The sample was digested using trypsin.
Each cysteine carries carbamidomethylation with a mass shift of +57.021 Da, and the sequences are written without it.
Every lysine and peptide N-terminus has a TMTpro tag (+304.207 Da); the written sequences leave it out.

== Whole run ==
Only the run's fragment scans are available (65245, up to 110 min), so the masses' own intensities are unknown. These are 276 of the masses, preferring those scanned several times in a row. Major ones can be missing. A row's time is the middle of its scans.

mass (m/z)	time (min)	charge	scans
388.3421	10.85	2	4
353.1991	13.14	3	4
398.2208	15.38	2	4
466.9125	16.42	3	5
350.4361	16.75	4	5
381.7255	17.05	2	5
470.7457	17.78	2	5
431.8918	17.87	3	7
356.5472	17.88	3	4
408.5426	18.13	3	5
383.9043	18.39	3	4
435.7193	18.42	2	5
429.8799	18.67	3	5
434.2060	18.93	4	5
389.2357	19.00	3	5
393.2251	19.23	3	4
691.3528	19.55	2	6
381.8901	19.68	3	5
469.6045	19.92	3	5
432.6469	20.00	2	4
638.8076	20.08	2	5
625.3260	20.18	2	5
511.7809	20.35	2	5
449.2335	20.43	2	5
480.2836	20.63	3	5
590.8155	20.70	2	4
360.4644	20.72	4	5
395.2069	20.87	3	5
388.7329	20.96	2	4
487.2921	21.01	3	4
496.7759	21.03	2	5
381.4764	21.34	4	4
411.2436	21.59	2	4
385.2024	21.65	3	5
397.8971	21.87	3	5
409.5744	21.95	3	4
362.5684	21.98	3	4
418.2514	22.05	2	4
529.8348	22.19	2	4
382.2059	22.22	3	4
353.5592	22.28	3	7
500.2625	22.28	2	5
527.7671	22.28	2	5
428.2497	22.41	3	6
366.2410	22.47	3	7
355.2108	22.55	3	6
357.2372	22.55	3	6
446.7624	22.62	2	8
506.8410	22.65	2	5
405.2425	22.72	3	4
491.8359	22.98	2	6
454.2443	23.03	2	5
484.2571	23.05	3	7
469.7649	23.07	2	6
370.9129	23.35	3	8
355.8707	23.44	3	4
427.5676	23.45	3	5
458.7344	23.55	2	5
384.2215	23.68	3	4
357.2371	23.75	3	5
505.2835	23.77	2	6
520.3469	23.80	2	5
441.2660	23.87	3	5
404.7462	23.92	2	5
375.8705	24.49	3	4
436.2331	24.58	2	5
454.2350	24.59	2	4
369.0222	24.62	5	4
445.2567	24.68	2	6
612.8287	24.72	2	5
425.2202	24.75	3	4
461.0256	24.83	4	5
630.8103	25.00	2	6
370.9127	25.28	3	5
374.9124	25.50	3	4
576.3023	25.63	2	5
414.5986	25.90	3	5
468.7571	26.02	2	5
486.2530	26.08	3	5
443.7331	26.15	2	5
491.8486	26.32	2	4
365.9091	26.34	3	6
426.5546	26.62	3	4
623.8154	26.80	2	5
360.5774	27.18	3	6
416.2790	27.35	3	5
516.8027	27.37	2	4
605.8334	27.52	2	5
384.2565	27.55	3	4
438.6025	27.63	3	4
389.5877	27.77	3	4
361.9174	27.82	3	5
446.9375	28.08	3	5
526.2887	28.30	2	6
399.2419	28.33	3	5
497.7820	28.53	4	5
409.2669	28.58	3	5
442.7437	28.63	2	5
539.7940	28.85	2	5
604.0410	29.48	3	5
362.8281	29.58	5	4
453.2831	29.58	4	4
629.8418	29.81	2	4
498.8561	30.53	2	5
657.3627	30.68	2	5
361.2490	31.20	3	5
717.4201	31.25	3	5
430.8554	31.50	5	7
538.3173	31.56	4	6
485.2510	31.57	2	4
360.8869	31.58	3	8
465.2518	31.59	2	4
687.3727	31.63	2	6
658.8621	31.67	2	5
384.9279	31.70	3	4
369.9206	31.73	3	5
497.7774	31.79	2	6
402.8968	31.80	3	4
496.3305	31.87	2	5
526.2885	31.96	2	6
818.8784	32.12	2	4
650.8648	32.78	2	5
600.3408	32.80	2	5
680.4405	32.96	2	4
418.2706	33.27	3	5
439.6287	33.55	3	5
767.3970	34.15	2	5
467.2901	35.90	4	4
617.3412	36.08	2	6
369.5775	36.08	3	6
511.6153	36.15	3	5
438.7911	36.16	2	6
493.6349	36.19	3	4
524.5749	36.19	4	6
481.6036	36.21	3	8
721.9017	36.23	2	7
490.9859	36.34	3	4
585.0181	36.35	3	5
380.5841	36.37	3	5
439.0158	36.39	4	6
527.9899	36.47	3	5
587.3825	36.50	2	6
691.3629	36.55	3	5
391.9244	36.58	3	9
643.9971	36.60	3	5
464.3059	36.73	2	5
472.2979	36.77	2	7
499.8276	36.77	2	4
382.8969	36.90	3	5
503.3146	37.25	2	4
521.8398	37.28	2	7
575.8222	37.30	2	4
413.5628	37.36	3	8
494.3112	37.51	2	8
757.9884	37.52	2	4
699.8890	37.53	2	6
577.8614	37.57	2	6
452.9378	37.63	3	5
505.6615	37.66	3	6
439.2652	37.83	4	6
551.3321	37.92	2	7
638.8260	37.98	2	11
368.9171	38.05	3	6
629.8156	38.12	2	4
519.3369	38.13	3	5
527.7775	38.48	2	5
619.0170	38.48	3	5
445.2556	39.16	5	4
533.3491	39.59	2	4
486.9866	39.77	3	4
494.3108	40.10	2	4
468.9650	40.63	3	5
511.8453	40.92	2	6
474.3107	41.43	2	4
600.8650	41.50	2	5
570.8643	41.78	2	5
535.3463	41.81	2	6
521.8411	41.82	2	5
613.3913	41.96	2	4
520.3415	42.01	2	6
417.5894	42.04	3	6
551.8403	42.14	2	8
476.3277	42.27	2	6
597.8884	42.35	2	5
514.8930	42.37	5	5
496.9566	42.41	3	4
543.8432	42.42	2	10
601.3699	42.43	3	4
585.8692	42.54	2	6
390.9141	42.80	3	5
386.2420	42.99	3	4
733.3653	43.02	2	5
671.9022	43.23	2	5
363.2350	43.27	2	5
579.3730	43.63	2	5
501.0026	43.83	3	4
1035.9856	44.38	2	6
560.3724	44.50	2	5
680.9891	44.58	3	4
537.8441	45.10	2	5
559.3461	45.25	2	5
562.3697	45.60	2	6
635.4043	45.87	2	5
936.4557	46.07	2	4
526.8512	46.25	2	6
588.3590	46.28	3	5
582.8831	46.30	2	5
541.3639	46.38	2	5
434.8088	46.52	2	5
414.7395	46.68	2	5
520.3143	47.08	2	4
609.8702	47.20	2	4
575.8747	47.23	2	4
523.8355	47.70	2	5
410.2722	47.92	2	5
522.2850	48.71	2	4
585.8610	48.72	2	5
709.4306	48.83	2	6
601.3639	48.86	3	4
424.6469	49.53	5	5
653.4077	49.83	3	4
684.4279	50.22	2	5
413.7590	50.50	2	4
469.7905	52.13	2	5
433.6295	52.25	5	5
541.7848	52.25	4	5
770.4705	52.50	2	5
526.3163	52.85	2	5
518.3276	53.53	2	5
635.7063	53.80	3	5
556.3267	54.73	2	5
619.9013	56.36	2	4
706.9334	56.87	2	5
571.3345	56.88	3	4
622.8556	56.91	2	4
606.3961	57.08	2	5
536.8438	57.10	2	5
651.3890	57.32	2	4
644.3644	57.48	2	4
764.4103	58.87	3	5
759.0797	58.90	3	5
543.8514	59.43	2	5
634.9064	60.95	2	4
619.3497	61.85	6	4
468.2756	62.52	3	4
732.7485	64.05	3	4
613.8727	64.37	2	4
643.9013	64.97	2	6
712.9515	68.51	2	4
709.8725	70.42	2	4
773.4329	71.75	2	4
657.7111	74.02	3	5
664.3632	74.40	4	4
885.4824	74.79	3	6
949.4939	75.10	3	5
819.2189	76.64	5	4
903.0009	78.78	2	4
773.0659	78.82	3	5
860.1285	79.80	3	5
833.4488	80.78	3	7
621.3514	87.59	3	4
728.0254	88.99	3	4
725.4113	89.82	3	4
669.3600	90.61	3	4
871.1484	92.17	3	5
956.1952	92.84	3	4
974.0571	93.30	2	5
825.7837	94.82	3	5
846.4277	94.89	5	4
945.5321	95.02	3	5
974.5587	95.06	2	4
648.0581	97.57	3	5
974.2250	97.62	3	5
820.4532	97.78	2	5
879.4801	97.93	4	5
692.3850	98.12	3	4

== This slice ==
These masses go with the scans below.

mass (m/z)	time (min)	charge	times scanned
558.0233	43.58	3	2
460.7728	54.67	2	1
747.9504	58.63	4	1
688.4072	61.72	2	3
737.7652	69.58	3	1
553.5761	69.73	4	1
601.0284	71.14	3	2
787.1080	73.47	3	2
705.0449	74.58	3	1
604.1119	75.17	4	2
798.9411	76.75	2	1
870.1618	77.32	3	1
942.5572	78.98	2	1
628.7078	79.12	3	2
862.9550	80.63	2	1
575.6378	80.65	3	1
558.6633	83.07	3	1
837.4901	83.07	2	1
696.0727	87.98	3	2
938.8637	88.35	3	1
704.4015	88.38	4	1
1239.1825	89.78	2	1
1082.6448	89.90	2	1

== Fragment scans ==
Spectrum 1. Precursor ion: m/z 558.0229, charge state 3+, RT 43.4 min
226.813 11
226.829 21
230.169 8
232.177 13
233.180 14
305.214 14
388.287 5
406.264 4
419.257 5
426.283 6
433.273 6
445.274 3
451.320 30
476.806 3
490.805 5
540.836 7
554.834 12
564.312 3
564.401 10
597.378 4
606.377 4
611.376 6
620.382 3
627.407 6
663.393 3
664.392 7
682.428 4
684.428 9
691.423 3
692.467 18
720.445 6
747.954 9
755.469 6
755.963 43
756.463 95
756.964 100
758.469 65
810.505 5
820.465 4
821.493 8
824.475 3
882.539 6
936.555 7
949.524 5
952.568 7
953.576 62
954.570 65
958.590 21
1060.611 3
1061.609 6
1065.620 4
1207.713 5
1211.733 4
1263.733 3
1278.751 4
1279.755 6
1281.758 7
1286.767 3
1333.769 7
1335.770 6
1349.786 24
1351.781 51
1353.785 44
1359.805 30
Suggested sequence: NKEGALK [0.90]
Peak assignments:
226.813 11 unassigned
226.829 21 unassigned
230.169 8 unassigned
232.177 13 unassigned
233.180 14 unassigned
305.214 14 tag ion
388.287 5 unassigned
406.264 4 unassigned
419.257 5 b1
426.283 6 b2(2+)
433.273 6 unassigned
445.274 3 unassigned
451.320 30 y1
476.806 3 unassigned
490.805 5 b3(2+)
540.836 7 unassigned
554.834 12 b5(2+)
564.312 3 unassigned
564.401 10 y2
597.378 4 unassigned
606.377 4 unassigned
611.376 6 b6(2+)
620.382 3 unassigned
627.407 6 y6(2+)
663.393 3 unassigned
664.392 7 unassigned
682.428 4 unassigned
684.428 9 unassigned
691.423 3 unassigned
692.467 18 y4
720.445 6 unassigned
747.954 9 unassigned
755.469 6 unassigned
755.963 43 unassigned
756.463 95 unassigned
756.964 100 unassigned
758.469 65 unassigned
810.505 5 unassigned
820.465 4 unassigned
821.493 8 unassigned
824.475 3 unassigned
882.539 6 unassigned
936.555 7 unassigned
949.524 5 unassigned
952.568 7 unassigned
953.576 62 unassigned
954.570 65 unassigned
958.590 21 unassigned
1060.611 3 unassigned
1061.609 6 unassigned
1065.620 4 unassigned
1207.713 5 unassigned
1211.733 4 unassigned
1263.733 3 unassigned
1278.751 4 unassigned
1279.755 6 unassigned
1281.758 7 unassigned
1286.767 3 unassigned
1333.769 7 unassigned
1335.770 6 unassigned
1349.786 24 unassigned
1351.781 51 unassigned
1353.785 44 unassigned
1359.805 30 unassigned

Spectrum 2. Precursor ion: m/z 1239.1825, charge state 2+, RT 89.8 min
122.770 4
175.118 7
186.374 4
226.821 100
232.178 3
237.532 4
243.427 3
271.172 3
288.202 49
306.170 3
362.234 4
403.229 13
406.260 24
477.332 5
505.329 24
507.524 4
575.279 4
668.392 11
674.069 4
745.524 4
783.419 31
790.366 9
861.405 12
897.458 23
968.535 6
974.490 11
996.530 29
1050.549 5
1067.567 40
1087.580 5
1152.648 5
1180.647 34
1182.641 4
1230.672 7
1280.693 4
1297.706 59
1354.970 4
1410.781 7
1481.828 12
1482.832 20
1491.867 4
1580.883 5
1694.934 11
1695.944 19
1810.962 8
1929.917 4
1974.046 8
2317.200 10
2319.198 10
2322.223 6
Suggested sequence: TVYDNVAIPLIIAGASGDDIR [0.99]
Peak assignments:
122.770 4 unassigned
175.118 7 y1
186.374 4 unassigned
226.821 100 unassigned
232.178 3 unassigned
237.532 4 unassigned
243.427 3 unassigned
271.172 3 y2-NH3
288.202 49 y2
306.170 3 unassigned
362.234 4 unassigned
403.229 13 y3
406.260 24 b1
477.332 5 a2
505.329 24 b2
507.524 4 unassigned
575.279 4 y5
668.392 11 b3
674.069 4 unassigned
745.524 4 unassigned
783.419 31 b4
790.366 9 y8
861.405 12 y9
897.458 23 b5
968.535 6 a6
974.490 11 y10
996.530 29 b6
1050.549 5 b7-NH3
1067.567 40 b7
1087.580 5 y11
1152.648 5 a8
1180.647 34 b8
1182.641 4 y12-H2O
1230.672 7 p-NH3(2+)
1280.693 4 y13-NH3
1297.706 59 y13
1354.970 4 unassigned
1410.781 7 y14
1481.828 12 y15
1482.832 20 y15 isotope
1491.867 4 unassigned
1580.883 5 y16
1694.934 11 y17
1695.944 19 y17 isotope
1810.962 8 unassigned
1929.917 4 unassigned
1974.046 8 unassigned
2317.200 10 unassigned
2319.198 10 unassigned
2322.223 6 unassigned

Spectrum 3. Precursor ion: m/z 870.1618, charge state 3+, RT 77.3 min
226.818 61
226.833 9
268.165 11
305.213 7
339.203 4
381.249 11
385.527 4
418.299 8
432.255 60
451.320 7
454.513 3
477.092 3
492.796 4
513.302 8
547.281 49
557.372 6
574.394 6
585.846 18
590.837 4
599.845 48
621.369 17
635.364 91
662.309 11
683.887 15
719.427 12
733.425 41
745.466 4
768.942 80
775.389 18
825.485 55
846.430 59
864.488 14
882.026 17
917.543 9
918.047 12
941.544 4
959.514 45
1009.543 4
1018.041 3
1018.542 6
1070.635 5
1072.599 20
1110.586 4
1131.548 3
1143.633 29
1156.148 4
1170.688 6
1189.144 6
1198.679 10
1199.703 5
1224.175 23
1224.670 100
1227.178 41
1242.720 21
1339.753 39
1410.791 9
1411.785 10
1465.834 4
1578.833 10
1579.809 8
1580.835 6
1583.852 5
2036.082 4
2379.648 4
Suggested sequence: LRPPSQSQAPVALIAIDDASVR [0.99]
Peak assignments:
226.818 61 unassigned
226.833 9 unassigned
268.165 11 APV internal
305.213 7 tag ion
339.203 4 APVA internal
381.249 11 PVAL internal
385.527 4 unassigned
418.299 8 b1
432.255 60 y4
451.320 7 unassigned
454.513 3 unassigned
477.092 3 unassigned
492.796 4 unassigned
513.302 8 unassigned
547.281 49 y5
557.372 6 b2-NH3
574.394 6 b2
585.846 18 unassigned
590.837 4 b8-H2O(2+)
599.845 48 b8(2+)
621.369 17 unassigned
635.364 91 b9(2+)
662.309 11 y6
683.887 15 b10(2+)
719.427 12 unassigned
733.425 41 b11(2+)
745.466 4 unassigned
768.942 80 b12(2+)
775.389 18 y7
825.485 55 b13(2+)
846.430 59 y8
864.488 14 p-NH3(3+)
882.026 17 b14(2+)
917.543 9 b15(2+)
918.047 12 b15(2+) isotope
941.544 4 unassigned
959.514 45 y9
1009.543 4 unassigned
1018.041 3 y20(2+)
1018.542 6 y20(2+) isotope
1070.635 5 unassigned
1072.599 20 y10
1110.586 4 unassigned
1131.548 3 unassigned
1143.633 29 y11
1156.148 4 unassigned
1170.688 6 a8
1189.144 6 unassigned
1198.679 10 b8
1199.703 5 unassigned
1224.175 23 unassigned
1224.670 100 unassigned
1227.178 41 unassigned
1242.720 21 unassigned
1339.753 39 y13
1410.791 9 y14
1411.785 10 y14 isotope
1465.834 4 b11
1578.833 10 unassigned
1579.809 8 unassigned
1580.835 6 unassigned
1583.852 5 unassigned
2036.082 4 unassigned
2379.648 4 unassigned

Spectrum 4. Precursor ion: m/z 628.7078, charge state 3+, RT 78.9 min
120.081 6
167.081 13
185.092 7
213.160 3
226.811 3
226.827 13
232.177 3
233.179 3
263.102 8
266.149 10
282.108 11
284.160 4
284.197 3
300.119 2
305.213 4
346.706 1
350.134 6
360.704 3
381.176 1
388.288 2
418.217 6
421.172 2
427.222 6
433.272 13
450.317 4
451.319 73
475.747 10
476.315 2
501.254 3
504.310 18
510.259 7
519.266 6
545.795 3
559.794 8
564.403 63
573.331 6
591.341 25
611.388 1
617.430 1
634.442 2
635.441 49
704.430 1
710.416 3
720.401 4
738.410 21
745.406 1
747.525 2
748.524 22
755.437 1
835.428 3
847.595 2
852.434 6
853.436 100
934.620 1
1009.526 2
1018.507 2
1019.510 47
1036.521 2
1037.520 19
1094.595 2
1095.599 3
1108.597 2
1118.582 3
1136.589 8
Suggested sequence: QASFDPSVLAIK [0.99]
Peak assignments:
120.081 6 imm(F)
167.081 13 PS-H2O internal
185.092 7 PS internal
213.160 3 VL internal
226.811 3 unassigned
226.827 13 unassigned
232.177 3 unassigned
233.179 3 unassigned
263.102 8 FD internal
266.149 10 PSV-H2O internal
282.108 11 DPS-H2O internal
284.160 4 PSV internal
284.197 3 VLA internal
300.119 2 DPS internal
305.213 4 tag ion
346.706 1 unassigned
350.134 6 SFD internal
360.704 3 unassigned
381.176 1 unassigned
388.288 2 unassigned
418.217 6 unassigned
421.172 2 ASFD internal
427.222 6 unassigned
433.272 13 b1
450.317 4 unassigned
451.319 73 y1
475.747 10 unassigned
476.315 2 a2
501.254 3 unassigned
504.310 18 b2
510.259 7 unassigned
519.266 6 unassigned
545.795 3 unassigned
559.794 8 unassigned
564.403 63 y2
573.331 6 b3-H2O
591.341 25 b3
611.388 1 unassigned
617.430 1 y3-H2O
634.442 2 unassigned
635.441 49 y3
704.430 1 unassigned
710.416 3 a4
720.401 4 b4-H2O
738.410 21 b4
745.406 1 unassigned
747.525 2 unassigned
748.524 22 y4
755.437 1 unassigned
835.428 3 b5-H2O
847.595 2 y5
852.434 6 unassigned
853.436 100 b5
934.620 1 y6
1009.526 2 a7
1018.507 2 unassigned
1019.510 47 b7-H2O
1036.521 2 unassigned
1037.520 19 b7
1094.595 2 unassigned
1095.599 3 unassigned
1108.597 2 a8
1118.582 3 b8-H2O
1136.589 8 b8

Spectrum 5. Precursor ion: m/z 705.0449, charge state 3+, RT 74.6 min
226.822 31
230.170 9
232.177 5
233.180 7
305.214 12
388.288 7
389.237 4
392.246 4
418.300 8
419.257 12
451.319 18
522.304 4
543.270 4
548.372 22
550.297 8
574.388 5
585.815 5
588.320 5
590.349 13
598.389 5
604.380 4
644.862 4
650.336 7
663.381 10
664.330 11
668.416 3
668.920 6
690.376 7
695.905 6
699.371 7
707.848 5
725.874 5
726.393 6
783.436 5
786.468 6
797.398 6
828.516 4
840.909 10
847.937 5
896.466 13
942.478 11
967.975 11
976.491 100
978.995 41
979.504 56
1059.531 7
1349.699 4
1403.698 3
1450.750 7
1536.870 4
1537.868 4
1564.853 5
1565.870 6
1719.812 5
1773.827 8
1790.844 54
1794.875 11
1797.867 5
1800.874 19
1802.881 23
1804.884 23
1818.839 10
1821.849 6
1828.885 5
Suggested sequence: NMLTGQNLESTFK with a sodium ion in place of a proton (+21.982 Da) (unlocalised) [0.40]; or something else [0.60]
Peak assignments:
226.822 31 unassigned
230.170 9 unassigned
232.177 5 unassigned
233.180 7 unassigned
305.214 12 tag ion
388.288 7 unassigned
389.237 4 unassigned
392.246 4 unassigned
418.300 8 unassigned
419.257 12 b1
451.319 18 y1
522.304 4 a2
543.270 4 unassigned
548.372 22 unassigned
550.297 8 b2
574.388 5 unassigned
585.815 5 unassigned
588.320 5 unassigned
590.349 13 unassigned
598.389 5 y2
604.380 4 unassigned
644.862 4 unassigned
650.336 7 unassigned
663.381 10 b3
664.330 11 unassigned
668.416 3 unassigned
668.920 6 unassigned
690.376 7 unassigned
695.905 6 unassigned
699.371 7 p-NH3(3+)
707.848 5 unassigned
725.874 5 y10(2+)
726.393 6 unassigned
783.436 5 unassigned
786.468 6 y4
797.398 6 unassigned
828.516 4 unassigned
840.909 10 unassigned
847.937 5 y12(2+)
896.466 13 unassigned
942.478 11 unassigned
967.975 11 unassigned
976.491 100 unassigned
978.995 41 unassigned
979.504 56 unassigned
1059.531 7 unassigned
1349.699 4 y9
1403.698 3 unassigned
1450.750 7 y10
1536.870 4 unassigned
1537.868 4 unassigned
1564.853 5 unassigned
1565.870 6 unassigned
1719.812 5 unassigned
1773.827 8 unassigned
1790.844 54 unassigned
1794.875 11 unassigned
1797.867 5 unassigned
1800.874 19 unassigned
1802.881 23 unassigned
1804.884 23 unassigned
1818.839 10 unassigned
1821.849 6 unassigned
1828.885 5 unassigned

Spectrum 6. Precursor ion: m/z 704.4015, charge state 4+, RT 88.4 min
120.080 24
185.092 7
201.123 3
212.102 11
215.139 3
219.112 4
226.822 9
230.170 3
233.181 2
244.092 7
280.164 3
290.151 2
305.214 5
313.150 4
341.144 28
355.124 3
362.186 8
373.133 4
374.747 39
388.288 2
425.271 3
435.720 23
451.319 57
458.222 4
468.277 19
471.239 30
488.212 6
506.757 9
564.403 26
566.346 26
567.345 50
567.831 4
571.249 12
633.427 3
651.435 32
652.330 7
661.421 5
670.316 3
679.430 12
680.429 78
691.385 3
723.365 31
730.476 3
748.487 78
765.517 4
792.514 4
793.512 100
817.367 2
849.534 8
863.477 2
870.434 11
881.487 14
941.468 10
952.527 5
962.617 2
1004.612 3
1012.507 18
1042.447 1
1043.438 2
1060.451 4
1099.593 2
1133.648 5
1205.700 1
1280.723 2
Suggested sequence: YVILPNEFTVEGGELTPSLK [0.99]
Peak assignments:
120.080 24 imm(F)
185.092 7 PS internal
201.123 3 TV internal
212.102 11 PN internal
215.139 3 LT internal
219.112 4 unassigned
226.822 9 unassigned
230.170 3 unassigned
233.181 2 unassigned
244.092 7 NE internal
280.164 3 unassigned
290.151 2 unassigned
305.214 5 tag ion
313.150 4 unassigned
341.144 28 PNE internal
355.124 3 unassigned
362.186 8 unassigned
373.133 4 EGGE internal
374.747 39 y4(2+)
388.288 2 unassigned
425.271 3 y5(2+)
435.720 23 unassigned
451.319 57 y1
458.222 4 unassigned
468.277 19 b1
471.239 30 unassigned
488.212 6 PNEF internal
506.757 9 unassigned
564.403 26 y2
566.346 26 unassigned
567.345 50 b2
567.831 4 unassigned
571.249 12 unassigned
633.427 3 y3-H2O
651.435 32 y3
652.330 7 unassigned
661.421 5 unassigned
670.316 3 unassigned
679.430 12 unassigned
680.429 78 b3
691.385 3 unassigned
723.365 31 unassigned
730.476 3 y4-H2O
748.487 78 y4
765.517 4 a4
792.514 4 unassigned
793.512 100 b4
817.367 2 unassigned
849.534 8 y5
863.477 2 unassigned
870.434 11 unassigned
881.487 14 unassigned
941.468 10 unassigned
952.527 5 unassigned
962.617 2 y6
1004.612 3 b6
1012.507 18 unassigned
1042.447 1 unassigned
1043.438 2 unassigned
1060.451 4 unassigned
1099.593 2 unassigned
1133.648 5 b7
1205.700 1 y9
1280.723 2 b8
Likely also present: SMEAFAAFASDLDK (3+, m/z 704.37): y2 at 566.346; b3 at 652.330; y3 at 679.430; b4 at 723.365; b5 at 870.434; y5 at 881.487; b6 at 941.468; y6 at 952.527; b7 at 1012.507; y7 at 1099.593

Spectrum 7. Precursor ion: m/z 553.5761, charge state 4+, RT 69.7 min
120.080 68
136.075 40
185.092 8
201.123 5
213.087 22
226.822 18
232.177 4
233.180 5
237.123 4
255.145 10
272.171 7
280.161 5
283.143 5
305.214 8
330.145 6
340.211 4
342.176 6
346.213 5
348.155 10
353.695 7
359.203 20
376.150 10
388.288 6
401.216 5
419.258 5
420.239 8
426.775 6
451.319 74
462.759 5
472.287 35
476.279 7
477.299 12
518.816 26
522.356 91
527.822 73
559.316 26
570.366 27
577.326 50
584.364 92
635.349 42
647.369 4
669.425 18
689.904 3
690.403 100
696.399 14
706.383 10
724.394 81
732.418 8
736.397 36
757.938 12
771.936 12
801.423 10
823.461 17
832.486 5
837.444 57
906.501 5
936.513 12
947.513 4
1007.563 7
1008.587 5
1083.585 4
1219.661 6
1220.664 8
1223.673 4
Suggested sequence: DKTTIPDYFAK [0.99]
Peak assignments:
120.080 68 imm(F)
136.075 40 imm(Y)
185.092 8 PD-CO internal
201.123 5 unassigned
213.087 22 PD internal
226.822 18 unassigned
232.177 4 unassigned
233.180 5 unassigned
237.123 4 unassigned
255.145 10 unassigned
272.171 7 unassigned
280.161 5 unassigned
283.143 5 unassigned
305.214 8 tag ion
330.145 6 unassigned
340.211 4 unassigned
342.176 6 unassigned
346.213 5 unassigned
348.155 10 unassigned
353.695 7 unassigned
359.203 20 unassigned
376.150 10 PDY internal
388.288 6 unassigned
401.216 5 unassigned
419.258 5 unassigned
420.239 8 b1
426.775 6 b2(2+)
451.319 74 y1
462.759 5 unassigned
472.287 35 unassigned
476.279 7 unassigned
477.299 12 b3(2+)
518.816 26 b4-H2O(2+)
522.356 91 y2
527.822 73 b4(2+)
559.316 26 unassigned
570.366 27 unassigned
577.326 50 unassigned
584.364 92 b5(2+)
635.349 42 unassigned
647.369 4 unassigned
669.425 18 y3
689.904 3 unassigned
690.403 100 b7(2+)
696.399 14 unassigned
706.383 10 unassigned
724.394 81 unassigned
732.418 8 unassigned
736.397 36 unassigned
757.938 12 unassigned
771.936 12 b8(2+)
801.423 10 unassigned
823.461 17 unassigned
832.486 5 y4
837.444 57 unassigned
906.501 5 unassigned
936.513 12 unassigned
947.513 4 y5
1007.563 7 unassigned
1008.587 5 unassigned
1083.585 4 unassigned
1219.661 6 unassigned
1220.664 8 unassigned
1223.673 4 unassigned
Likely also present: NGTFVTTYLSPR (3+, m/z 553.97): y2 at 272.171; y3 at 359.203; y4 at 472.287; b2 at 476.279; b3 at 577.326; y5 at 635.349; b4 at 724.394; y6 at 736.397; b5 at 823.461; y7 at 837.444; y8 at 936.513; y9 at 1083.585

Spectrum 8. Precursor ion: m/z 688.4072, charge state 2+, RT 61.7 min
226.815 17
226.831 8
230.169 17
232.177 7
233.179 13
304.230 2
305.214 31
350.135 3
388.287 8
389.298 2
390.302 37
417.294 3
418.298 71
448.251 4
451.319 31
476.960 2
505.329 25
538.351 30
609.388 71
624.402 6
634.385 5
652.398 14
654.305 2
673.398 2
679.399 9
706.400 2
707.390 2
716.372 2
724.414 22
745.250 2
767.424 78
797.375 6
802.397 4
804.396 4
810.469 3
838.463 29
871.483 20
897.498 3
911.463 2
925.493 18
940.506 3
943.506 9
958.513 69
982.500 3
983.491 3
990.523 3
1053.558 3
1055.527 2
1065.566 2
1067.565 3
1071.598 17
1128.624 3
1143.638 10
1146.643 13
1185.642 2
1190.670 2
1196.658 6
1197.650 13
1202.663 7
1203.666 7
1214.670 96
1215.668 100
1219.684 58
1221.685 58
Suggested sequence: ISFDASK [0.99]
Peak assignments:
226.815 17 unassigned
226.831 8 unassigned
230.169 17 unassigned
232.177 7 unassigned
233.179 13 unassigned
304.230 2 unassigned
305.214 31 tag ion
350.135 3 SFD internal
388.287 8 unassigned
389.298 2 unassigned
390.302 37 a1
417.294 3 unassigned
418.298 71 b1
448.251 4 unassigned
451.319 31 y1
476.960 2 unassigned
505.329 25 b2
538.351 30 y2
609.388 71 y3
624.402 6 a3
634.385 5 b3-H2O
652.398 14 b3
654.305 2 unassigned
673.398 2 unassigned
679.399 9 p-H2O(2+)
706.400 2 y4-H2O
707.390 2 y4-NH3
716.372 2 unassigned
724.414 22 y4
745.250 2 unassigned
767.424 78 b4
797.375 6 unassigned
802.397 4 unassigned
804.396 4 unassigned
810.469 3 a5
838.463 29 b5
871.483 20 y5
897.498 3 a6
911.463 2 unassigned
925.493 18 b6
940.506 3 y6-H2O
943.506 9 unassigned
958.513 69 y6
982.500 3 unassigned
983.491 3 unassigned
990.523 3 unassigned
1053.558 3 unassigned
1055.527 2 unassigned
1065.566 2 unassigned
1067.565 3 unassigned
1071.598 17 unassigned
1128.624 3 unassigned
1143.638 10 unassigned
1146.643 13 unassigned
1185.642 2 unassigned
1190.670 2 unassigned
1196.658 6 unassigned
1197.650 13 unassigned
1202.663 7 unassigned
1203.666 7 unassigned
1214.670 96 unassigned
1215.668 100 unassigned
1219.684 58 unassigned
1221.685 58 unassigned

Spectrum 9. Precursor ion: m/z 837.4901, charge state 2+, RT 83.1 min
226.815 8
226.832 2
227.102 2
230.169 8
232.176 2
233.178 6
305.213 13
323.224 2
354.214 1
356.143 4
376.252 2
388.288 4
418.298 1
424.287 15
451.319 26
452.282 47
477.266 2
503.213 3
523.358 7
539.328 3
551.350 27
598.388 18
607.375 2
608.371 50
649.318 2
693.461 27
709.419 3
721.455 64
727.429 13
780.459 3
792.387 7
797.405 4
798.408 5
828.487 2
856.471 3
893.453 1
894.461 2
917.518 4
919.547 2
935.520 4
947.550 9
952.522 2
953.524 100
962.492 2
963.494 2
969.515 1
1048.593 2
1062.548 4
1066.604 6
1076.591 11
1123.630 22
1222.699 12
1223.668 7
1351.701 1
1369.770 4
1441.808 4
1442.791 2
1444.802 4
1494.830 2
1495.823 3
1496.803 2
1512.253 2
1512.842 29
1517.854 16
Suggested sequence: FVGLPEEFK [0.99]
Peak assignments:
226.815 8 unassigned
226.832 2 unassigned
227.102 2 PE internal
230.169 8 unassigned
232.176 2 unassigned
233.178 6 unassigned
305.213 13 tag ion
323.224 2 unassigned
354.214 1 unassigned
356.143 4 PEE internal
376.252 2 unassigned
388.288 4 unassigned
418.298 1 unassigned
424.287 15 a1
451.319 26 y1
452.282 47 b1
477.266 2 y5(2+)
503.213 3 PEEF internal
523.358 7 a2
539.328 3 unassigned
551.350 27 b2
598.388 18 y2
607.375 2 unassigned
608.371 50 b3
649.318 2 unassigned
693.461 27 a4
709.419 3 y3-H2O
721.455 64 b4
727.429 13 y3
780.459 3 unassigned
792.387 7 unassigned
797.405 4 unassigned
798.408 5 unassigned
828.487 2 p-H2O(2+)
856.471 3 y4
893.453 1 unassigned
894.461 2 unassigned
917.518 4 unassigned
919.547 2 unassigned
935.520 4 y5-H2O
947.550 9 b6
952.522 2 unassigned
953.524 100 y5
962.492 2 unassigned
963.494 2 unassigned
969.515 1 unassigned
1048.593 2 y6-H2O
1062.548 4 unassigned
1066.604 6 y6
1076.591 11 b7
1123.630 22 y7
1222.699 12 y8
1223.668 7 b8
1351.701 1 unassigned
1369.770 4 unassigned
1441.808 4 unassigned
1442.791 2 unassigned
1444.802 4 unassigned
1494.830 2 unassigned
1495.823 3 unassigned
1496.803 2 unassigned
1512.253 2 unassigned
1512.842 29 unassigned
1517.854 16 unassigned

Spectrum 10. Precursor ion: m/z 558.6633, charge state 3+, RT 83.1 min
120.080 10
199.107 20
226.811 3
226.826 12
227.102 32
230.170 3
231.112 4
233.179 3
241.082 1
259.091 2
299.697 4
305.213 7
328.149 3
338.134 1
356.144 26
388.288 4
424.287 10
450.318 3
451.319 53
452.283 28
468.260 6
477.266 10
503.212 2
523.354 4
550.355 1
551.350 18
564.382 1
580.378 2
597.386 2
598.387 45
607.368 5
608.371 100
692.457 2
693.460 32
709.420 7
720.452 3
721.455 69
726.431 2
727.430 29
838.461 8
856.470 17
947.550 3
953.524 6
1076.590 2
The same neutral mass as scan 9, at another charge and at about the same time. Shared peaks include that scan's b6, b7, y1, y2, y3, y4, y5 and y5(2+).
Suggested sequence: FVGLPEEFK [0.99]
Peak assignments:
120.080 10 imm(F)
199.107 20 PE-CO internal
226.811 3 unassigned
226.826 12 unassigned
227.102 32 PE internal
230.170 3 unassigned
231.112 4 unassigned
233.179 3 unassigned
241.082 1 EE-H2O internal
259.091 2 EE internal
299.697 4 y2(2+)
305.213 7 tag ion
328.149 3 unassigned
338.134 1 PEE-H2O internal
356.144 26 PEE internal
388.288 4 unassigned
424.287 10 a1
450.318 3 unassigned
451.319 53 y1
452.283 28 b1
468.260 6 y5-H2O(2+)
477.266 10 y5(2+)
503.212 2 PEEF internal
523.354 4 a2
550.355 1 unassigned
551.350 18 b2
564.382 1 unassigned
580.378 2 a3
597.386 2 unassigned
598.387 45 y2
607.368 5 unassigned
608.371 100 b3
692.457 2 unassigned
693.460 32 a4
709.420 7 y3-H2O
720.452 3 unassigned
721.455 69 b4
726.431 2 unassigned
727.430 29 y3
838.461 8 y4-H2O
856.470 17 y4
947.550 3 b6
953.524 6 y5
1076.590 2 b7

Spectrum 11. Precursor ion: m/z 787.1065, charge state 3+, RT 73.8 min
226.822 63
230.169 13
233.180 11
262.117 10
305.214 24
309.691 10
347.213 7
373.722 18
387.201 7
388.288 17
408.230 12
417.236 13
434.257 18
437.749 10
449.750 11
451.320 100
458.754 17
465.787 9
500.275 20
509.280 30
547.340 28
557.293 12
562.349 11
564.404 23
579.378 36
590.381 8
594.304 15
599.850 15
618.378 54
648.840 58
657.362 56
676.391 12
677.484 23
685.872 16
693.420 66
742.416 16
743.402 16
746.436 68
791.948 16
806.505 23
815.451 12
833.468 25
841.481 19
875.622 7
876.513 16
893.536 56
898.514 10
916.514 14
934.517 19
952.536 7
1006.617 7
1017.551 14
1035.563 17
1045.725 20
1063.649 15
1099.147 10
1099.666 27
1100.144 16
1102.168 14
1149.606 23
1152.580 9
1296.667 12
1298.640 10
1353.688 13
Suggested sequence: ELAQSTTNFGISLNQK [0.99]
Peak assignments:
226.822 63 unassigned
230.169 13 unassigned
233.180 11 unassigned
262.117 10 NF internal
305.214 24 tag ion
309.691 10 unassigned
347.213 7 y3(2+)
373.722 18 unassigned
387.201 7 unassigned
388.288 17 unassigned
408.230 12 unassigned
417.236 13 unassigned
434.257 18 b1
437.749 10 unassigned
449.750 11 unassigned
451.320 100 y1
458.754 17 unassigned
465.787 9 unassigned
500.275 20 unassigned
509.280 30 unassigned
547.340 28 b2
557.293 12 unassigned
562.349 11 y2-NH3
564.404 23 unassigned
579.378 36 y2
590.381 8 a3
594.304 15 unassigned
599.850 15 unassigned
618.378 54 b3
648.840 58 unassigned
657.362 56 unassigned
676.391 12 y3-NH3
677.484 23 unassigned
685.872 16 unassigned
693.420 66 y3
742.416 16 unassigned
743.402 16 unassigned
746.436 68 b4
791.948 16 unassigned
806.505 23 y4
815.451 12 b5-H2O
833.468 25 b5
841.481 19 unassigned
875.622 7 unassigned
876.513 16 y5-NH3
893.536 56 y5
898.514 10 unassigned
916.514 14 b6-H2O
934.517 19 b6
952.536 7 unassigned
1006.617 7 y6
1017.551 14 b7-H2O
1035.563 17 b7
1045.725 20 unassigned
1063.649 15 y7
1099.147 10 unassigned
1099.666 27 unassigned
1100.144 16 unassigned
1102.168 14 unassigned
1149.606 23 b8
1152.580 9 unassigned
1296.667 12 b9
1298.640 10 unassigned
1353.688 13 b10

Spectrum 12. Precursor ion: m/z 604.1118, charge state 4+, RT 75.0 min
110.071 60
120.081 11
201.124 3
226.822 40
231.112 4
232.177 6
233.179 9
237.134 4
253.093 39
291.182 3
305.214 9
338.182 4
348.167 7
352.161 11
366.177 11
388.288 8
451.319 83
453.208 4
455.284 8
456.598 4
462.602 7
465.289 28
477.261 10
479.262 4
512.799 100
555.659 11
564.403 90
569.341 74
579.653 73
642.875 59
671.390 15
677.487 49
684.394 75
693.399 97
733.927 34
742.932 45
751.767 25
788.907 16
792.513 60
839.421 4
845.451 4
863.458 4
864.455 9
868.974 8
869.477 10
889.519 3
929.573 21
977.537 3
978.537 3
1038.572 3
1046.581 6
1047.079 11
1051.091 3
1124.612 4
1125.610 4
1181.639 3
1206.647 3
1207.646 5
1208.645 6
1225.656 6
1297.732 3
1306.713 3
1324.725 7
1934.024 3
Suggested sequence: GDKDIFTVHDILK [0.99]
Peak assignments:
110.071 60 imm(H)
120.081 11 imm(F)
201.124 3 TV internal
226.822 40 unassigned
231.112 4 unassigned
232.177 6 unassigned
233.179 9 unassigned
237.134 4 VH internal
253.093 39 HD internal
291.182 3 unassigned
305.214 9 tag ion
338.182 4 TVH internal
348.167 7 unassigned
352.161 11 VHD internal
366.177 11 HDI internal
388.288 8 unassigned
451.319 83 y1
453.208 4 TVHD internal
455.284 8 b3(2+)
456.598 4 unassigned
462.602 7 unassigned
465.289 28 y5(2+)
477.261 10 b2
479.262 4 HDIL internal
512.799 100 b4(2+)
555.659 11 unassigned
564.403 90 y2
569.341 74 b5(2+)
579.653 73 b10(3+)
642.875 59 b6(2+)
671.390 15 unassigned
677.487 49 y3
684.394 75 b7-H2O(2+)
693.399 97 b7(2+)
733.927 34 b8-H2O(2+)
742.932 45 b8(2+)
751.767 25 unassigned
788.907 16 unassigned
792.513 60 y4
839.421 4 unassigned
845.451 4 unassigned
863.458 4 unassigned
864.455 9 unassigned
868.974 8 b10(2+)
869.477 10 b10(2+) isotope
889.519 3 unassigned
929.573 21 y5
977.537 3 unassigned
978.537 3 unassigned
1038.572 3 unassigned
1046.581 6 unassigned
1047.079 11 unassigned
1051.091 3 unassigned
1124.612 4 unassigned
1125.610 4 unassigned
1181.639 3 unassigned
1206.647 3 unassigned
1207.646 5 unassigned
1208.645 6 unassigned
1225.656 6 unassigned
1297.732 3 unassigned
1306.713 3 unassigned
1324.725 7 unassigned
1934.024 3 unassigned

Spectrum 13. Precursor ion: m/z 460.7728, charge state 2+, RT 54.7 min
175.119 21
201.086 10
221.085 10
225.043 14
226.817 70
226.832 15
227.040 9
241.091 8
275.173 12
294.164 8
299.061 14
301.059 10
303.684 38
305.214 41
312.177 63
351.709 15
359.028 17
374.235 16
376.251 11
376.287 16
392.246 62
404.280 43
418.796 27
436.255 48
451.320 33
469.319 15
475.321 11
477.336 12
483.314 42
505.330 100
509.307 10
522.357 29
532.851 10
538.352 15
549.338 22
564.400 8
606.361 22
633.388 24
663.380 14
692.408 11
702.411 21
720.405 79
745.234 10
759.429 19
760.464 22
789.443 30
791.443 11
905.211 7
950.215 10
Suggested sequence: no reliable match

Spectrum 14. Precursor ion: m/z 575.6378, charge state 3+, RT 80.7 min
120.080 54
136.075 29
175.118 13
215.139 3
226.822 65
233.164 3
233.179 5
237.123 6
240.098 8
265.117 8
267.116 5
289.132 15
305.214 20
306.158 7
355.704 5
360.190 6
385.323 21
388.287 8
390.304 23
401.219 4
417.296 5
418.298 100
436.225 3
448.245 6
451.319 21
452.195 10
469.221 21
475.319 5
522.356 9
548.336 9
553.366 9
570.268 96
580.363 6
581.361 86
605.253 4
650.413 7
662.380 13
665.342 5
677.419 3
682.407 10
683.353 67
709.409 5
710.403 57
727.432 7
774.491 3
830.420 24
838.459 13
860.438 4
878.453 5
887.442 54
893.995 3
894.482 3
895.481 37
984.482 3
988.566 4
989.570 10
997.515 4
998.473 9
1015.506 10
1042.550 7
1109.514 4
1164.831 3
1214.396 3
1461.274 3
Suggested sequence: LYEQGFITYMR [0.99]
Peak assignments:
120.080 54 imm(F)
136.075 29 imm(Y)
175.118 13 y1
215.139 3 IT internal
226.822 65 unassigned
233.164 3 unassigned
233.179 5 unassigned
237.123 6 TY-CO internal
240.098 8 unassigned
265.117 8 TY internal
267.116 5 unassigned
289.132 15 y2-NH3
305.214 20 tag ion
306.158 7 y2
355.704 5 unassigned
360.190 6 unassigned
385.323 21 unassigned
388.287 8 unassigned
390.304 23 a1
401.219 4 unassigned
417.296 5 unassigned
418.298 100 b1
436.225 3 unassigned
448.245 6 unassigned
451.319 21 unassigned
452.195 10 y3-NH3
469.221 21 y3
475.319 5 unassigned
522.356 9 unassigned
548.336 9 unassigned
553.366 9 a2
570.268 96 y4
580.363 6 unassigned
581.361 86 b2
605.253 4 unassigned
650.413 7 unassigned
662.380 13 unassigned
665.342 5 y5-H2O
677.419 3 unassigned
682.407 10 a3
683.353 67 y5
709.409 5 unassigned
710.403 57 b3
727.432 7 unassigned
774.491 3 unassigned
830.420 24 y6
838.459 13 b4
860.438 4 unassigned
878.453 5 b5-NH3
887.442 54 y7
893.995 3 unassigned
894.482 3 unassigned
895.481 37 b5
984.482 3 unassigned
988.566 4 unassigned
989.570 10 unassigned
997.515 4 unassigned
998.473 9 y8-NH3
1015.506 10 y8
1042.550 7 b6
1109.514 4 unassigned
1164.831 3 unassigned
1214.396 3 unassigned
1461.274 3 unassigned

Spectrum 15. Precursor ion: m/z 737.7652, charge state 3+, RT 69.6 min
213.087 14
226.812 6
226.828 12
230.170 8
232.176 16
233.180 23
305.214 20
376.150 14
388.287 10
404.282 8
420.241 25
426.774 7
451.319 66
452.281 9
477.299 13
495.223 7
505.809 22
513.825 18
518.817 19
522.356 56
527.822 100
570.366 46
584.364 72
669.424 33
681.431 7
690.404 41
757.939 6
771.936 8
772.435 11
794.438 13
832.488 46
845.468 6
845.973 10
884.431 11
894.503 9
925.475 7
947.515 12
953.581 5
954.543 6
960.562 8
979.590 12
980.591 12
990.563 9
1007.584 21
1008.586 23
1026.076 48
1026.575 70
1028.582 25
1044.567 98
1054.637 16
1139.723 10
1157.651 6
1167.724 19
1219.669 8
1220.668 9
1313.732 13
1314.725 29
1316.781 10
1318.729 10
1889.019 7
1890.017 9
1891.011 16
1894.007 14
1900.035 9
Same neutral mass as scan 7, at another charge and at about the same time. Shared peaks include scan 7's b5(2+), b7(2+), b8(2+), y1, y2, y3, y4 and y5.
Suggested sequence: DKTTIPDYFAK [0.99]
Peak assignments:
213.087 14 PD internal
226.812 6 unassigned
226.828 12 unassigned
230.170 8 unassigned
232.176 16 unassigned
233.180 23 unassigned
305.214 20 tag ion
376.150 14 PDY internal
388.287 10 unassigned
404.282 8 unassigned
420.241 25 b1
426.774 7 b2(2+)
451.319 66 y1
452.281 9 unassigned
477.299 13 b3(2+)
495.223 7 unassigned
505.809 22 unassigned
513.825 18 unassigned
518.817 19 b4-H2O(2+)
522.356 56 y2
527.822 100 b4(2+)
570.366 46 unassigned
584.364 72 b5(2+)
669.424 33 y3
681.431 7 unassigned
690.404 41 b7(2+)
757.939 6 unassigned
771.936 8 b8(2+)
772.435 11 b8(2+) isotope
794.438 13 unassigned
832.488 46 y4
845.468 6 b9(2+)
845.973 10 b9(2+) isotope
884.431 11 unassigned
894.503 9 unassigned
925.475 7 unassigned
947.515 12 y5
953.581 5 b3
954.543 6 unassigned
960.562 8 unassigned
979.590 12 unassigned
980.591 12 unassigned
990.563 9 unassigned
1007.584 21 unassigned
1008.586 23 unassigned
1026.076 48 unassigned
1026.575 70 unassigned
1028.582 25 unassigned
1044.567 98 y6
1054.637 16 b4
1139.723 10 a5
1157.651 6 y7
1167.724 19 b5
1219.669 8 unassigned
1220.668 9 unassigned
1313.732 13 unassigned
1314.725 29 unassigned
1316.781 10 unassigned
1318.729 10 unassigned
1889.019 7 unassigned
1890.017 9 unassigned
1891.011 16 unassigned
1894.007 14 unassigned
1900.035 9 unassigned

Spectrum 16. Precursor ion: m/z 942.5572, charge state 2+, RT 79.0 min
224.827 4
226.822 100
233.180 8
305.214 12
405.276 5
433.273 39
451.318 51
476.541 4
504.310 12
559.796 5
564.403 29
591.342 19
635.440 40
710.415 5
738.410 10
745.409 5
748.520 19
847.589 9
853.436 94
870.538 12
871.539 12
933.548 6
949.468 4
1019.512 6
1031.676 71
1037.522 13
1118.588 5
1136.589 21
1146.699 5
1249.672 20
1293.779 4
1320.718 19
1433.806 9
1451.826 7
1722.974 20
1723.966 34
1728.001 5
The same neutral mass as scan 4, in a different charge state and at about the same time. The peaks in common include that scan's b5, b7, b8, y1, y2, y3, y4 and y5.
Suggested sequence: QASFDPSVLAIK [0.99]
Peak assignments:
224.827 4 unassigned
226.822 100 unassigned
233.180 8 unassigned
305.214 12 tag ion
405.276 5 a1
433.273 39 b1
451.318 51 y1
476.541 4 unassigned
504.310 12 b2
559.796 5 unassigned
564.403 29 y2
591.342 19 b3
635.440 40 y3
710.415 5 a4
738.410 10 b4
745.409 5 unassigned
748.520 19 y4
847.589 9 y5
853.436 94 b5
870.538 12 unassigned
871.539 12 unassigned
933.548 6 p-H2O(2+)
949.468 4 unassigned
1019.512 6 b7-H2O
1031.676 71 y7
1037.522 13 b7
1118.588 5 b8-H2O
1136.589 21 b8
1146.699 5 y8
1249.672 20 b9
1293.779 4 y9
1320.718 19 b10
1433.806 9 b11
1451.826 7 y11
1722.974 20 unassigned
1723.966 34 unassigned
1728.001 5 unassigned

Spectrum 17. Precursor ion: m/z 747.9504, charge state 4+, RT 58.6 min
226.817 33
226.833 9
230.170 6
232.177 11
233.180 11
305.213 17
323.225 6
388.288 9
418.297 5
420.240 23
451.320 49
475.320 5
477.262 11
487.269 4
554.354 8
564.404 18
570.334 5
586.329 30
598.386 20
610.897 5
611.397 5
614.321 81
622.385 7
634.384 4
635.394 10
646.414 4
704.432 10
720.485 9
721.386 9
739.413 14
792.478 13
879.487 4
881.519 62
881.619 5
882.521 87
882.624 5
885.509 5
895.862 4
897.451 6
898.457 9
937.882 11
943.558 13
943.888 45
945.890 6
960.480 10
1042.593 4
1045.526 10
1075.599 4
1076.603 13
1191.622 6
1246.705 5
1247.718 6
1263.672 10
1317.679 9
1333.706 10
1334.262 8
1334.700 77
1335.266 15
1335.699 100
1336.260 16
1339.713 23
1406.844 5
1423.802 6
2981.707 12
Suggested sequence: LKQELAN[+0.9840]GTLKQENGK [0.65]; or something else [0.35]
Peak assignments:
226.817 33 unassigned
226.833 9 unassigned
230.170 6 unassigned
232.177 11 unassigned
233.180 11 unassigned
305.213 17 tag ion
323.225 6 unassigned
388.288 9 unassigned
418.297 5 b1
420.240 23 unassigned
451.320 49 y1
475.320 5 unassigned
477.262 11 unassigned
487.269 4 unassigned
554.354 8 b4(2+)
564.404 18 unassigned
570.334 5 unassigned
586.329 30 unassigned
598.386 20 unassigned
610.897 5 b5(2+)
611.397 5 b5(2+) isotope
614.321 81 unassigned
622.385 7 y3
634.384 4 unassigned
635.394 10 unassigned
646.414 4 b6(2+)
704.432 10 y7-NH3(2+)
720.485 9 unassigned
721.386 9 unassigned
739.413 14 unassigned
792.478 13 unassigned
879.487 4 y5
881.519 62 unassigned
881.619 5 unassigned
882.521 87 unassigned
882.624 5 unassigned
885.509 5 unassigned
895.862 4 unassigned
897.451 6 unassigned
898.457 9 unassigned
937.882 11 unassigned
943.558 13 unassigned
943.888 45 unassigned
945.890 6 unassigned
960.480 10 unassigned
1042.593 4 unassigned
1045.526 10 unassigned
1075.599 4 unassigned
1076.603 13 unassigned
1191.622 6 unassigned
1246.705 5 unassigned
1247.718 6 unassigned
1263.672 10 unassigned
1317.679 9 unassigned
1333.706 10 unassigned
1334.262 8 unassigned
1334.700 77 unassigned
1335.266 15 unassigned
1335.699 100 unassigned
1336.260 16 unassigned
1339.713 23 unassigned
1406.844 5 b7
1423.802 6 unassigned
2981.707 12 unassigned

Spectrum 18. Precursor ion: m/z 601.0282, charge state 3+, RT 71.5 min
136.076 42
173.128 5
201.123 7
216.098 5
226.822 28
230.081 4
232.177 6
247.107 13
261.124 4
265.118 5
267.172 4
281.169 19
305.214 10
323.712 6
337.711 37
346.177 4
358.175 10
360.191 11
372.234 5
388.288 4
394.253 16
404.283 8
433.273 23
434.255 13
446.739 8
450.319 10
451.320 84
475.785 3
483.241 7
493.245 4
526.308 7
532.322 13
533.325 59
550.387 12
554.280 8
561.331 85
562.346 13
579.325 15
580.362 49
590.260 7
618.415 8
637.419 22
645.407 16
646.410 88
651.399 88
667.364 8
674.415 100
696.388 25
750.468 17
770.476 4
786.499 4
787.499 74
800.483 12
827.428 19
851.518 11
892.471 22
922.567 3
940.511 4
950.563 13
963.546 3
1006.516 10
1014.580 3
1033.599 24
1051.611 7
Suggested sequence: QQLLYTVAEK [0.99]
Peak assignments:
136.076 42 imm(Y)
173.128 5 TV-CO internal
201.123 7 TV internal
216.098 5 unassigned
226.822 28 unassigned
230.081 4 unassigned
232.177 6 unassigned
247.107 13 YT-H2O internal
261.124 4 unassigned
265.118 5 YT internal
267.172 4 unassigned
281.169 19 unassigned
305.214 10 tag ion
323.712 6 unassigned
337.711 37 unassigned
346.177 4 unassigned
358.175 10 unassigned
360.191 11 unassigned
372.234 5 unassigned
388.288 4 unassigned
394.253 16 unassigned
404.283 8 unassigned
433.273 23 b1
434.255 13 unassigned
446.739 8 unassigned
450.319 10 unassigned
451.320 84 y1
475.785 3 unassigned
483.241 7 unassigned
493.245 4 unassigned
526.308 7 unassigned
532.322 13 unassigned
533.325 59 unassigned
550.387 12 unassigned
554.280 8 unassigned
561.331 85 b2
562.346 13 y2-H2O
579.325 15 unassigned
580.362 49 y2
590.260 7 unassigned
618.415 8 unassigned
637.419 22 unassigned
645.407 16 unassigned
646.410 88 unassigned
651.399 88 y3
667.364 8 unassigned
674.415 100 b3
696.388 25 unassigned
750.468 17 y4
770.476 4 b4-NH3
786.499 4 unassigned
787.499 74 b4
800.483 12 unassigned
827.428 19 unassigned
851.518 11 y5
892.471 22 unassigned
922.567 3 a5
940.511 4 unassigned
950.563 13 b5
963.546 3 unassigned
1006.516 10 unassigned
1014.580 3 y6
1033.599 24 b6-H2O
1051.611 7 b6
Likely also present: VEYMLQSQINPQLAGHGGR (4+, m/z 601.32): y5 at 483.241; b2 at 533.325; y6 at 554.280; y7 at 667.364; b3 at 696.388; b4 at 827.428; y9 at 892.471; b5 at 940.511; y10 at 1006.516

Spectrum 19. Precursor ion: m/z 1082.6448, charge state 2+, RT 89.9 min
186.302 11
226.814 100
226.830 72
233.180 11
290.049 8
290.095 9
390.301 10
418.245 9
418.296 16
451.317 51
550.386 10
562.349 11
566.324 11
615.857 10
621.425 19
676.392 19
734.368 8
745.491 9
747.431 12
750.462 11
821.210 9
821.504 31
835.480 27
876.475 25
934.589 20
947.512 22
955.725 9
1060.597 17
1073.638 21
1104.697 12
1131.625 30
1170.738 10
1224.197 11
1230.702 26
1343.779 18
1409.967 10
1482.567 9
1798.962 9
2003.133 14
Suggested sequence: no reliable match

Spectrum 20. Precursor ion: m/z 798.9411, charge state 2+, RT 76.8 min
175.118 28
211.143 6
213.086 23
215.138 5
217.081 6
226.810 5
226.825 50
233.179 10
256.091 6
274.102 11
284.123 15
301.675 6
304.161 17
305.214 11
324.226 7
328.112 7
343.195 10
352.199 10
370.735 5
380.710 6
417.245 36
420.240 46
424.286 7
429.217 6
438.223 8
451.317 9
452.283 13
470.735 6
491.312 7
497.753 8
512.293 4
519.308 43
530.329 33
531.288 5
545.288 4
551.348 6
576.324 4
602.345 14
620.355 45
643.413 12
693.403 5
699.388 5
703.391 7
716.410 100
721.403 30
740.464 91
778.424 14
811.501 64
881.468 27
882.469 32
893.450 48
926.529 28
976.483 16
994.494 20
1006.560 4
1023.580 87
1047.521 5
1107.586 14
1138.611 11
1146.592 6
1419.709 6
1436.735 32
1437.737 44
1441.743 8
Suggested sequence: FVTNDPMTLVR [0.90]
Peak assignments:
175.118 28 y1
211.143 6 unassigned
213.086 23 unassigned
215.138 5 unassigned
217.081 6 unassigned
226.810 5 unassigned
226.825 50 unassigned
233.179 10 unassigned
256.091 6 unassigned
274.102 11 unassigned
284.123 15 unassigned
301.675 6 unassigned
304.161 17 unassigned
305.214 11 tag ion
324.226 7 unassigned
328.112 7 unassigned
343.195 10 unassigned
352.199 10 unassigned
370.735 5 unassigned
380.710 6 unassigned
417.245 36 unassigned
420.240 46 unassigned
424.286 7 a1
429.217 6 unassigned
438.223 8 unassigned
451.317 9 unassigned
452.283 13 b1
470.735 6 unassigned
491.312 7 unassigned
497.753 8 unassigned
512.293 4 unassigned
519.308 43 unassigned
530.329 33 unassigned
531.288 5 unassigned
545.288 4 unassigned
551.348 6 b2
576.324 4 unassigned
602.345 14 unassigned
620.355 45 unassigned
643.413 12 unassigned
693.403 5 unassigned
699.388 5 y6-NH3
703.391 7 unassigned
716.410 100 y6
721.403 30 unassigned
740.464 91 unassigned
778.424 14 unassigned
811.501 64 unassigned
881.468 27 b5
882.469 32 unassigned
893.450 48 unassigned
926.529 28 unassigned
976.483 16 unassigned
994.494 20 unassigned
1006.560 4 unassigned
1023.580 87 unassigned
1047.521 5 unassigned
1107.586 14 unassigned
1138.611 11 unassigned
1146.592 6 unassigned
1419.709 6 unassigned
1436.735 32 unassigned
1437.737 44 unassigned
1441.743 8 unassigned

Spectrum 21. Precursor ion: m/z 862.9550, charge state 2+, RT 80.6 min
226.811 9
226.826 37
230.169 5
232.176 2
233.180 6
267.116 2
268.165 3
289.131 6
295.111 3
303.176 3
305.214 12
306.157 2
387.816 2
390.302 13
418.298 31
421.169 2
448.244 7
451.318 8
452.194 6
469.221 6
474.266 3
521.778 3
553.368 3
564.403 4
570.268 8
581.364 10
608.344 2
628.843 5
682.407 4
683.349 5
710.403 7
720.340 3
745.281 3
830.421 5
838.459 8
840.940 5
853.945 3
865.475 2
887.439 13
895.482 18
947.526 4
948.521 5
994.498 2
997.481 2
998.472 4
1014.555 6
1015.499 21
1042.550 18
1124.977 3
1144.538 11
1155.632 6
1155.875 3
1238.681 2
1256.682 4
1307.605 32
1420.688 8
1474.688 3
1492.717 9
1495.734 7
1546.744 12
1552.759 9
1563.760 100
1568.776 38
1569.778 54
The same neutral mass as scan 14, in a different charge state and at about the same time. The peaks in common include scan 14's b6, y2, y3, y4, y5, y6, y7 and y8.
Suggested sequence: LYEQGFITYMR [0.99]
Peak assignments:
226.811 9 unassigned
226.826 37 unassigned
230.169 5 unassigned
232.176 2 unassigned
233.180 6 unassigned
267.116 2 unassigned
268.165 3 unassigned
289.131 6 y2-NH3
295.111 3 unassigned
303.176 3 unassigned
305.214 12 tag ion
306.157 2 y2
387.816 2 unassigned
390.302 13 a1
418.298 31 b1
421.169 2 YEQ internal
448.244 7 unassigned
451.318 8 unassigned
452.194 6 y3-NH3
469.221 6 y3
474.266 3 unassigned
521.778 3 unassigned
553.368 3 a2
564.403 4 unassigned
570.268 8 y4
581.364 10 b2
608.344 2 unassigned
628.843 5 unassigned
682.407 4 a3
683.349 5 y5
710.403 7 b3
720.340 3 unassigned
745.281 3 unassigned
830.421 5 y6
838.459 8 b4
840.940 5 unassigned
853.945 3 p-H2O(2+)
865.475 2 unassigned
887.439 13 y7
895.482 18 b5
947.526 4 unassigned
948.521 5 unassigned
994.498 2 unassigned
997.481 2 y8-H2O
998.472 4 y8-NH3
1014.555 6 a6
1015.499 21 y8
1042.550 18 b6
1124.977 3 unassigned
1144.538 11 y9
1155.632 6 b7
1155.875 3 unassigned
1238.681 2 b8-H2O
1256.682 4 b8
1307.605 32 y10
1420.688 8 unassigned
1474.688 3 unassigned
1492.717 9 unassigned
1495.734 7 unassigned
1546.744 12 unassigned
1552.759 9 unassigned
1563.760 100 unassigned
1568.776 38 unassigned
1569.778 54 unassigned

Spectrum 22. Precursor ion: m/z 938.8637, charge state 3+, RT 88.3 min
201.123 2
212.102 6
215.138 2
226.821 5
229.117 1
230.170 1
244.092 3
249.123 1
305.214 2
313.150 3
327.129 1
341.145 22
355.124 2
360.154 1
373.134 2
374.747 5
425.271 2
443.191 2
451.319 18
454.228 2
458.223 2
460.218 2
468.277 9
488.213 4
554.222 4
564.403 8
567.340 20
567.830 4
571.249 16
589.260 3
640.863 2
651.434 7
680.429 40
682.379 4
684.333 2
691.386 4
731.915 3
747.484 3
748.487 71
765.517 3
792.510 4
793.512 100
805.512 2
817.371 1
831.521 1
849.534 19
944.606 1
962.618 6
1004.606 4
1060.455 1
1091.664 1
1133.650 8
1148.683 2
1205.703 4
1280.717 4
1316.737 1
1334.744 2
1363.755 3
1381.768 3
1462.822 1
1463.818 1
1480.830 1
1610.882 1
The same neutral mass as scan 6, in a different charge state and at about the same time. The peaks in common include that scan's y2, y3, y4, y4(2+), y5, y5(2+), y6 and y9.
Suggested sequence: YVILPNEFTVEGGELTPSLK [0.99]
Peak assignments:
201.123 2 TV internal
212.102 6 PN internal
215.138 2 LT internal
226.821 5 unassigned
229.117 1 VE internal
230.170 1 unassigned
244.092 3 NE internal
249.123 1 FT internal
305.214 2 tag ion
313.150 3 unassigned
327.129 1 unassigned
341.145 22 PNE internal
355.124 2 unassigned
360.154 1 unassigned
373.134 2 EGGE internal
374.747 5 y4(2+)
425.271 2 y5(2+)
443.191 2 unassigned
451.319 18 y1
454.228 2 LPNE internal
458.223 2 unassigned
460.218 2 unassigned
468.277 9 b1
488.213 4 PNEF internal
554.222 4 unassigned
564.403 8 y2
567.340 20 b2
567.830 4 unassigned
571.249 16 unassigned
589.260 3 PNEFT internal
640.863 2 unassigned
651.434 7 y3
680.429 40 b3
682.379 4 unassigned
684.333 2 unassigned
691.386 4 unassigned
731.915 3 unassigned
747.484 3 unassigned
748.487 71 y4
765.517 3 a4
792.510 4 unassigned
793.512 100 b4
805.512 2 unassigned
817.371 1 unassigned
831.521 1 y5-H2O
849.534 19 y5
944.606 1 y6-H2O
962.618 6 y6
1004.606 4 b6
1060.455 1 unassigned
1091.664 1 y7
1133.650 8 b7
1148.683 2 y8
1205.703 4 y9
1280.717 4 b8
1316.737 1 y10-H2O
1334.744 2 y10
1363.755 3 b9-H2O
1381.768 3 b9
1462.822 1 b10-H2O
1463.818 1 b10-NH3
1480.830 1 b10
1610.882 1 unassigned

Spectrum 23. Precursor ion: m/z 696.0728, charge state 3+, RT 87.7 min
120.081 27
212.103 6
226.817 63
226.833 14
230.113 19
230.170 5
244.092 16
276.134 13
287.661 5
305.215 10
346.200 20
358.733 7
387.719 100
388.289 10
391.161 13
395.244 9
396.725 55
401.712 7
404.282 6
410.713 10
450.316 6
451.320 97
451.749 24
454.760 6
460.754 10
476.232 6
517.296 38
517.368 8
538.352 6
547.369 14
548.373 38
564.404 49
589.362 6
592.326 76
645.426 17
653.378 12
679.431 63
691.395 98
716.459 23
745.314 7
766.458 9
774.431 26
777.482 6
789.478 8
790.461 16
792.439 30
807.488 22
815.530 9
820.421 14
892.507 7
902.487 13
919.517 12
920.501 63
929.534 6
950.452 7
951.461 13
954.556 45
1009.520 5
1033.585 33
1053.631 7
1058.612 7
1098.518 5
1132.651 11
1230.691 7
Suggested sequence: ASEVTQLVFQDLK [0.99]
Peak assignments:
120.081 27 imm(F)
212.103 6 TQ-H2O internal
226.817 63 unassigned
226.833 14 unassigned
230.113 19 TQ internal
230.170 5 unassigned
244.092 16 QD internal
276.134 13 FQ internal
287.661 5 unassigned
305.215 10 tag ion
346.200 20 unassigned
358.733 7 unassigned
387.719 100 unassigned
388.289 10 unassigned
391.161 13 FQD internal
395.244 9 y4-H2O(2+)
396.725 55 unassigned
401.712 7 unassigned
404.282 6 unassigned
410.713 10 unassigned
450.316 6 unassigned
451.320 97 y1
451.749 24 unassigned
454.760 6 unassigned
460.754 10 unassigned
476.232 6 unassigned
517.296 38 unassigned
517.368 8 unassigned
538.352 6 unassigned
547.369 14 unassigned
548.373 38 unassigned
564.404 49 y2
589.362 6 unassigned
592.326 76 b3
645.426 17 unassigned
653.378 12 unassigned
679.431 63 y3
691.395 98 b4
716.459 23 unassigned
745.314 7 unassigned
766.458 9 unassigned
774.431 26 b5-H2O
777.482 6 unassigned
789.478 8 y4-H2O
790.461 16 y4-NH3
792.439 30 b5
807.488 22 y4
815.530 9 unassigned
820.421 14 unassigned
892.507 7 a6
902.487 13 b6-H2O
919.517 12 unassigned
920.501 63 b6
929.534 6 unassigned
950.452 7 unassigned
951.461 13 unassigned
954.556 45 y5
1009.520 5 unassigned
1033.585 33 b7
1053.631 7 y6
1058.612 7 unassigned
1098.518 5 unassigned
1132.651 11 b8
1230.691 7 unassigned
Likely also present: LINAVQDVYLDSK (3+, m/z 696.07): y2 at 538.352; b3 at 645.426; y3 at 653.378; b4 at 716.459; y4 at 766.458; b5 at 815.530; b7 at 1058.612

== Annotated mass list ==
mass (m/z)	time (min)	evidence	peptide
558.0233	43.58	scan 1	NKEGALK
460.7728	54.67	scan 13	unassigned
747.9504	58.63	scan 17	LKQELAN[+0.9840]GTLKQENGK (uncertain)
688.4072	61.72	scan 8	ISFDASK
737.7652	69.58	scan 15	DKTTIPDYFAK
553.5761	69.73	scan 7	DKTTIPDYFAK
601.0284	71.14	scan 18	QQLLYTVAEK
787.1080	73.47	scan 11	ELAQSTTNFGISLNQK
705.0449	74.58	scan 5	NMLTGQNLESTFK, carrying a sodium ion in place of a proton (+21.982 Da) at an undetermined site (only a guess)
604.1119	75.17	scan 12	GDKDIFTVHDILK
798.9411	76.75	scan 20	FVTNDPMTLVR
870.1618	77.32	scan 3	LRPPSQSQAPVALIAIDDASVR
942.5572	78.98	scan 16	QASFDPSVLAIK
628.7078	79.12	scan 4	QASFDPSVLAIK
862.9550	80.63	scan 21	LYEQGFITYMR
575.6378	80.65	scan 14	LYEQGFITYMR
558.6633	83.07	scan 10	FVGLPEEFK
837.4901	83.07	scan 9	FVGLPEEFK
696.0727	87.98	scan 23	ASEVTQLVFQDLK
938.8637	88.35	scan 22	YVILPNEFTVEGGELTPSLK
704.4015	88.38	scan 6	YVILPNEFTVEGGELTPSLK
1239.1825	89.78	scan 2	TVYDNVAIPLIIAGASGDDIR
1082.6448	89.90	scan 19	unassigned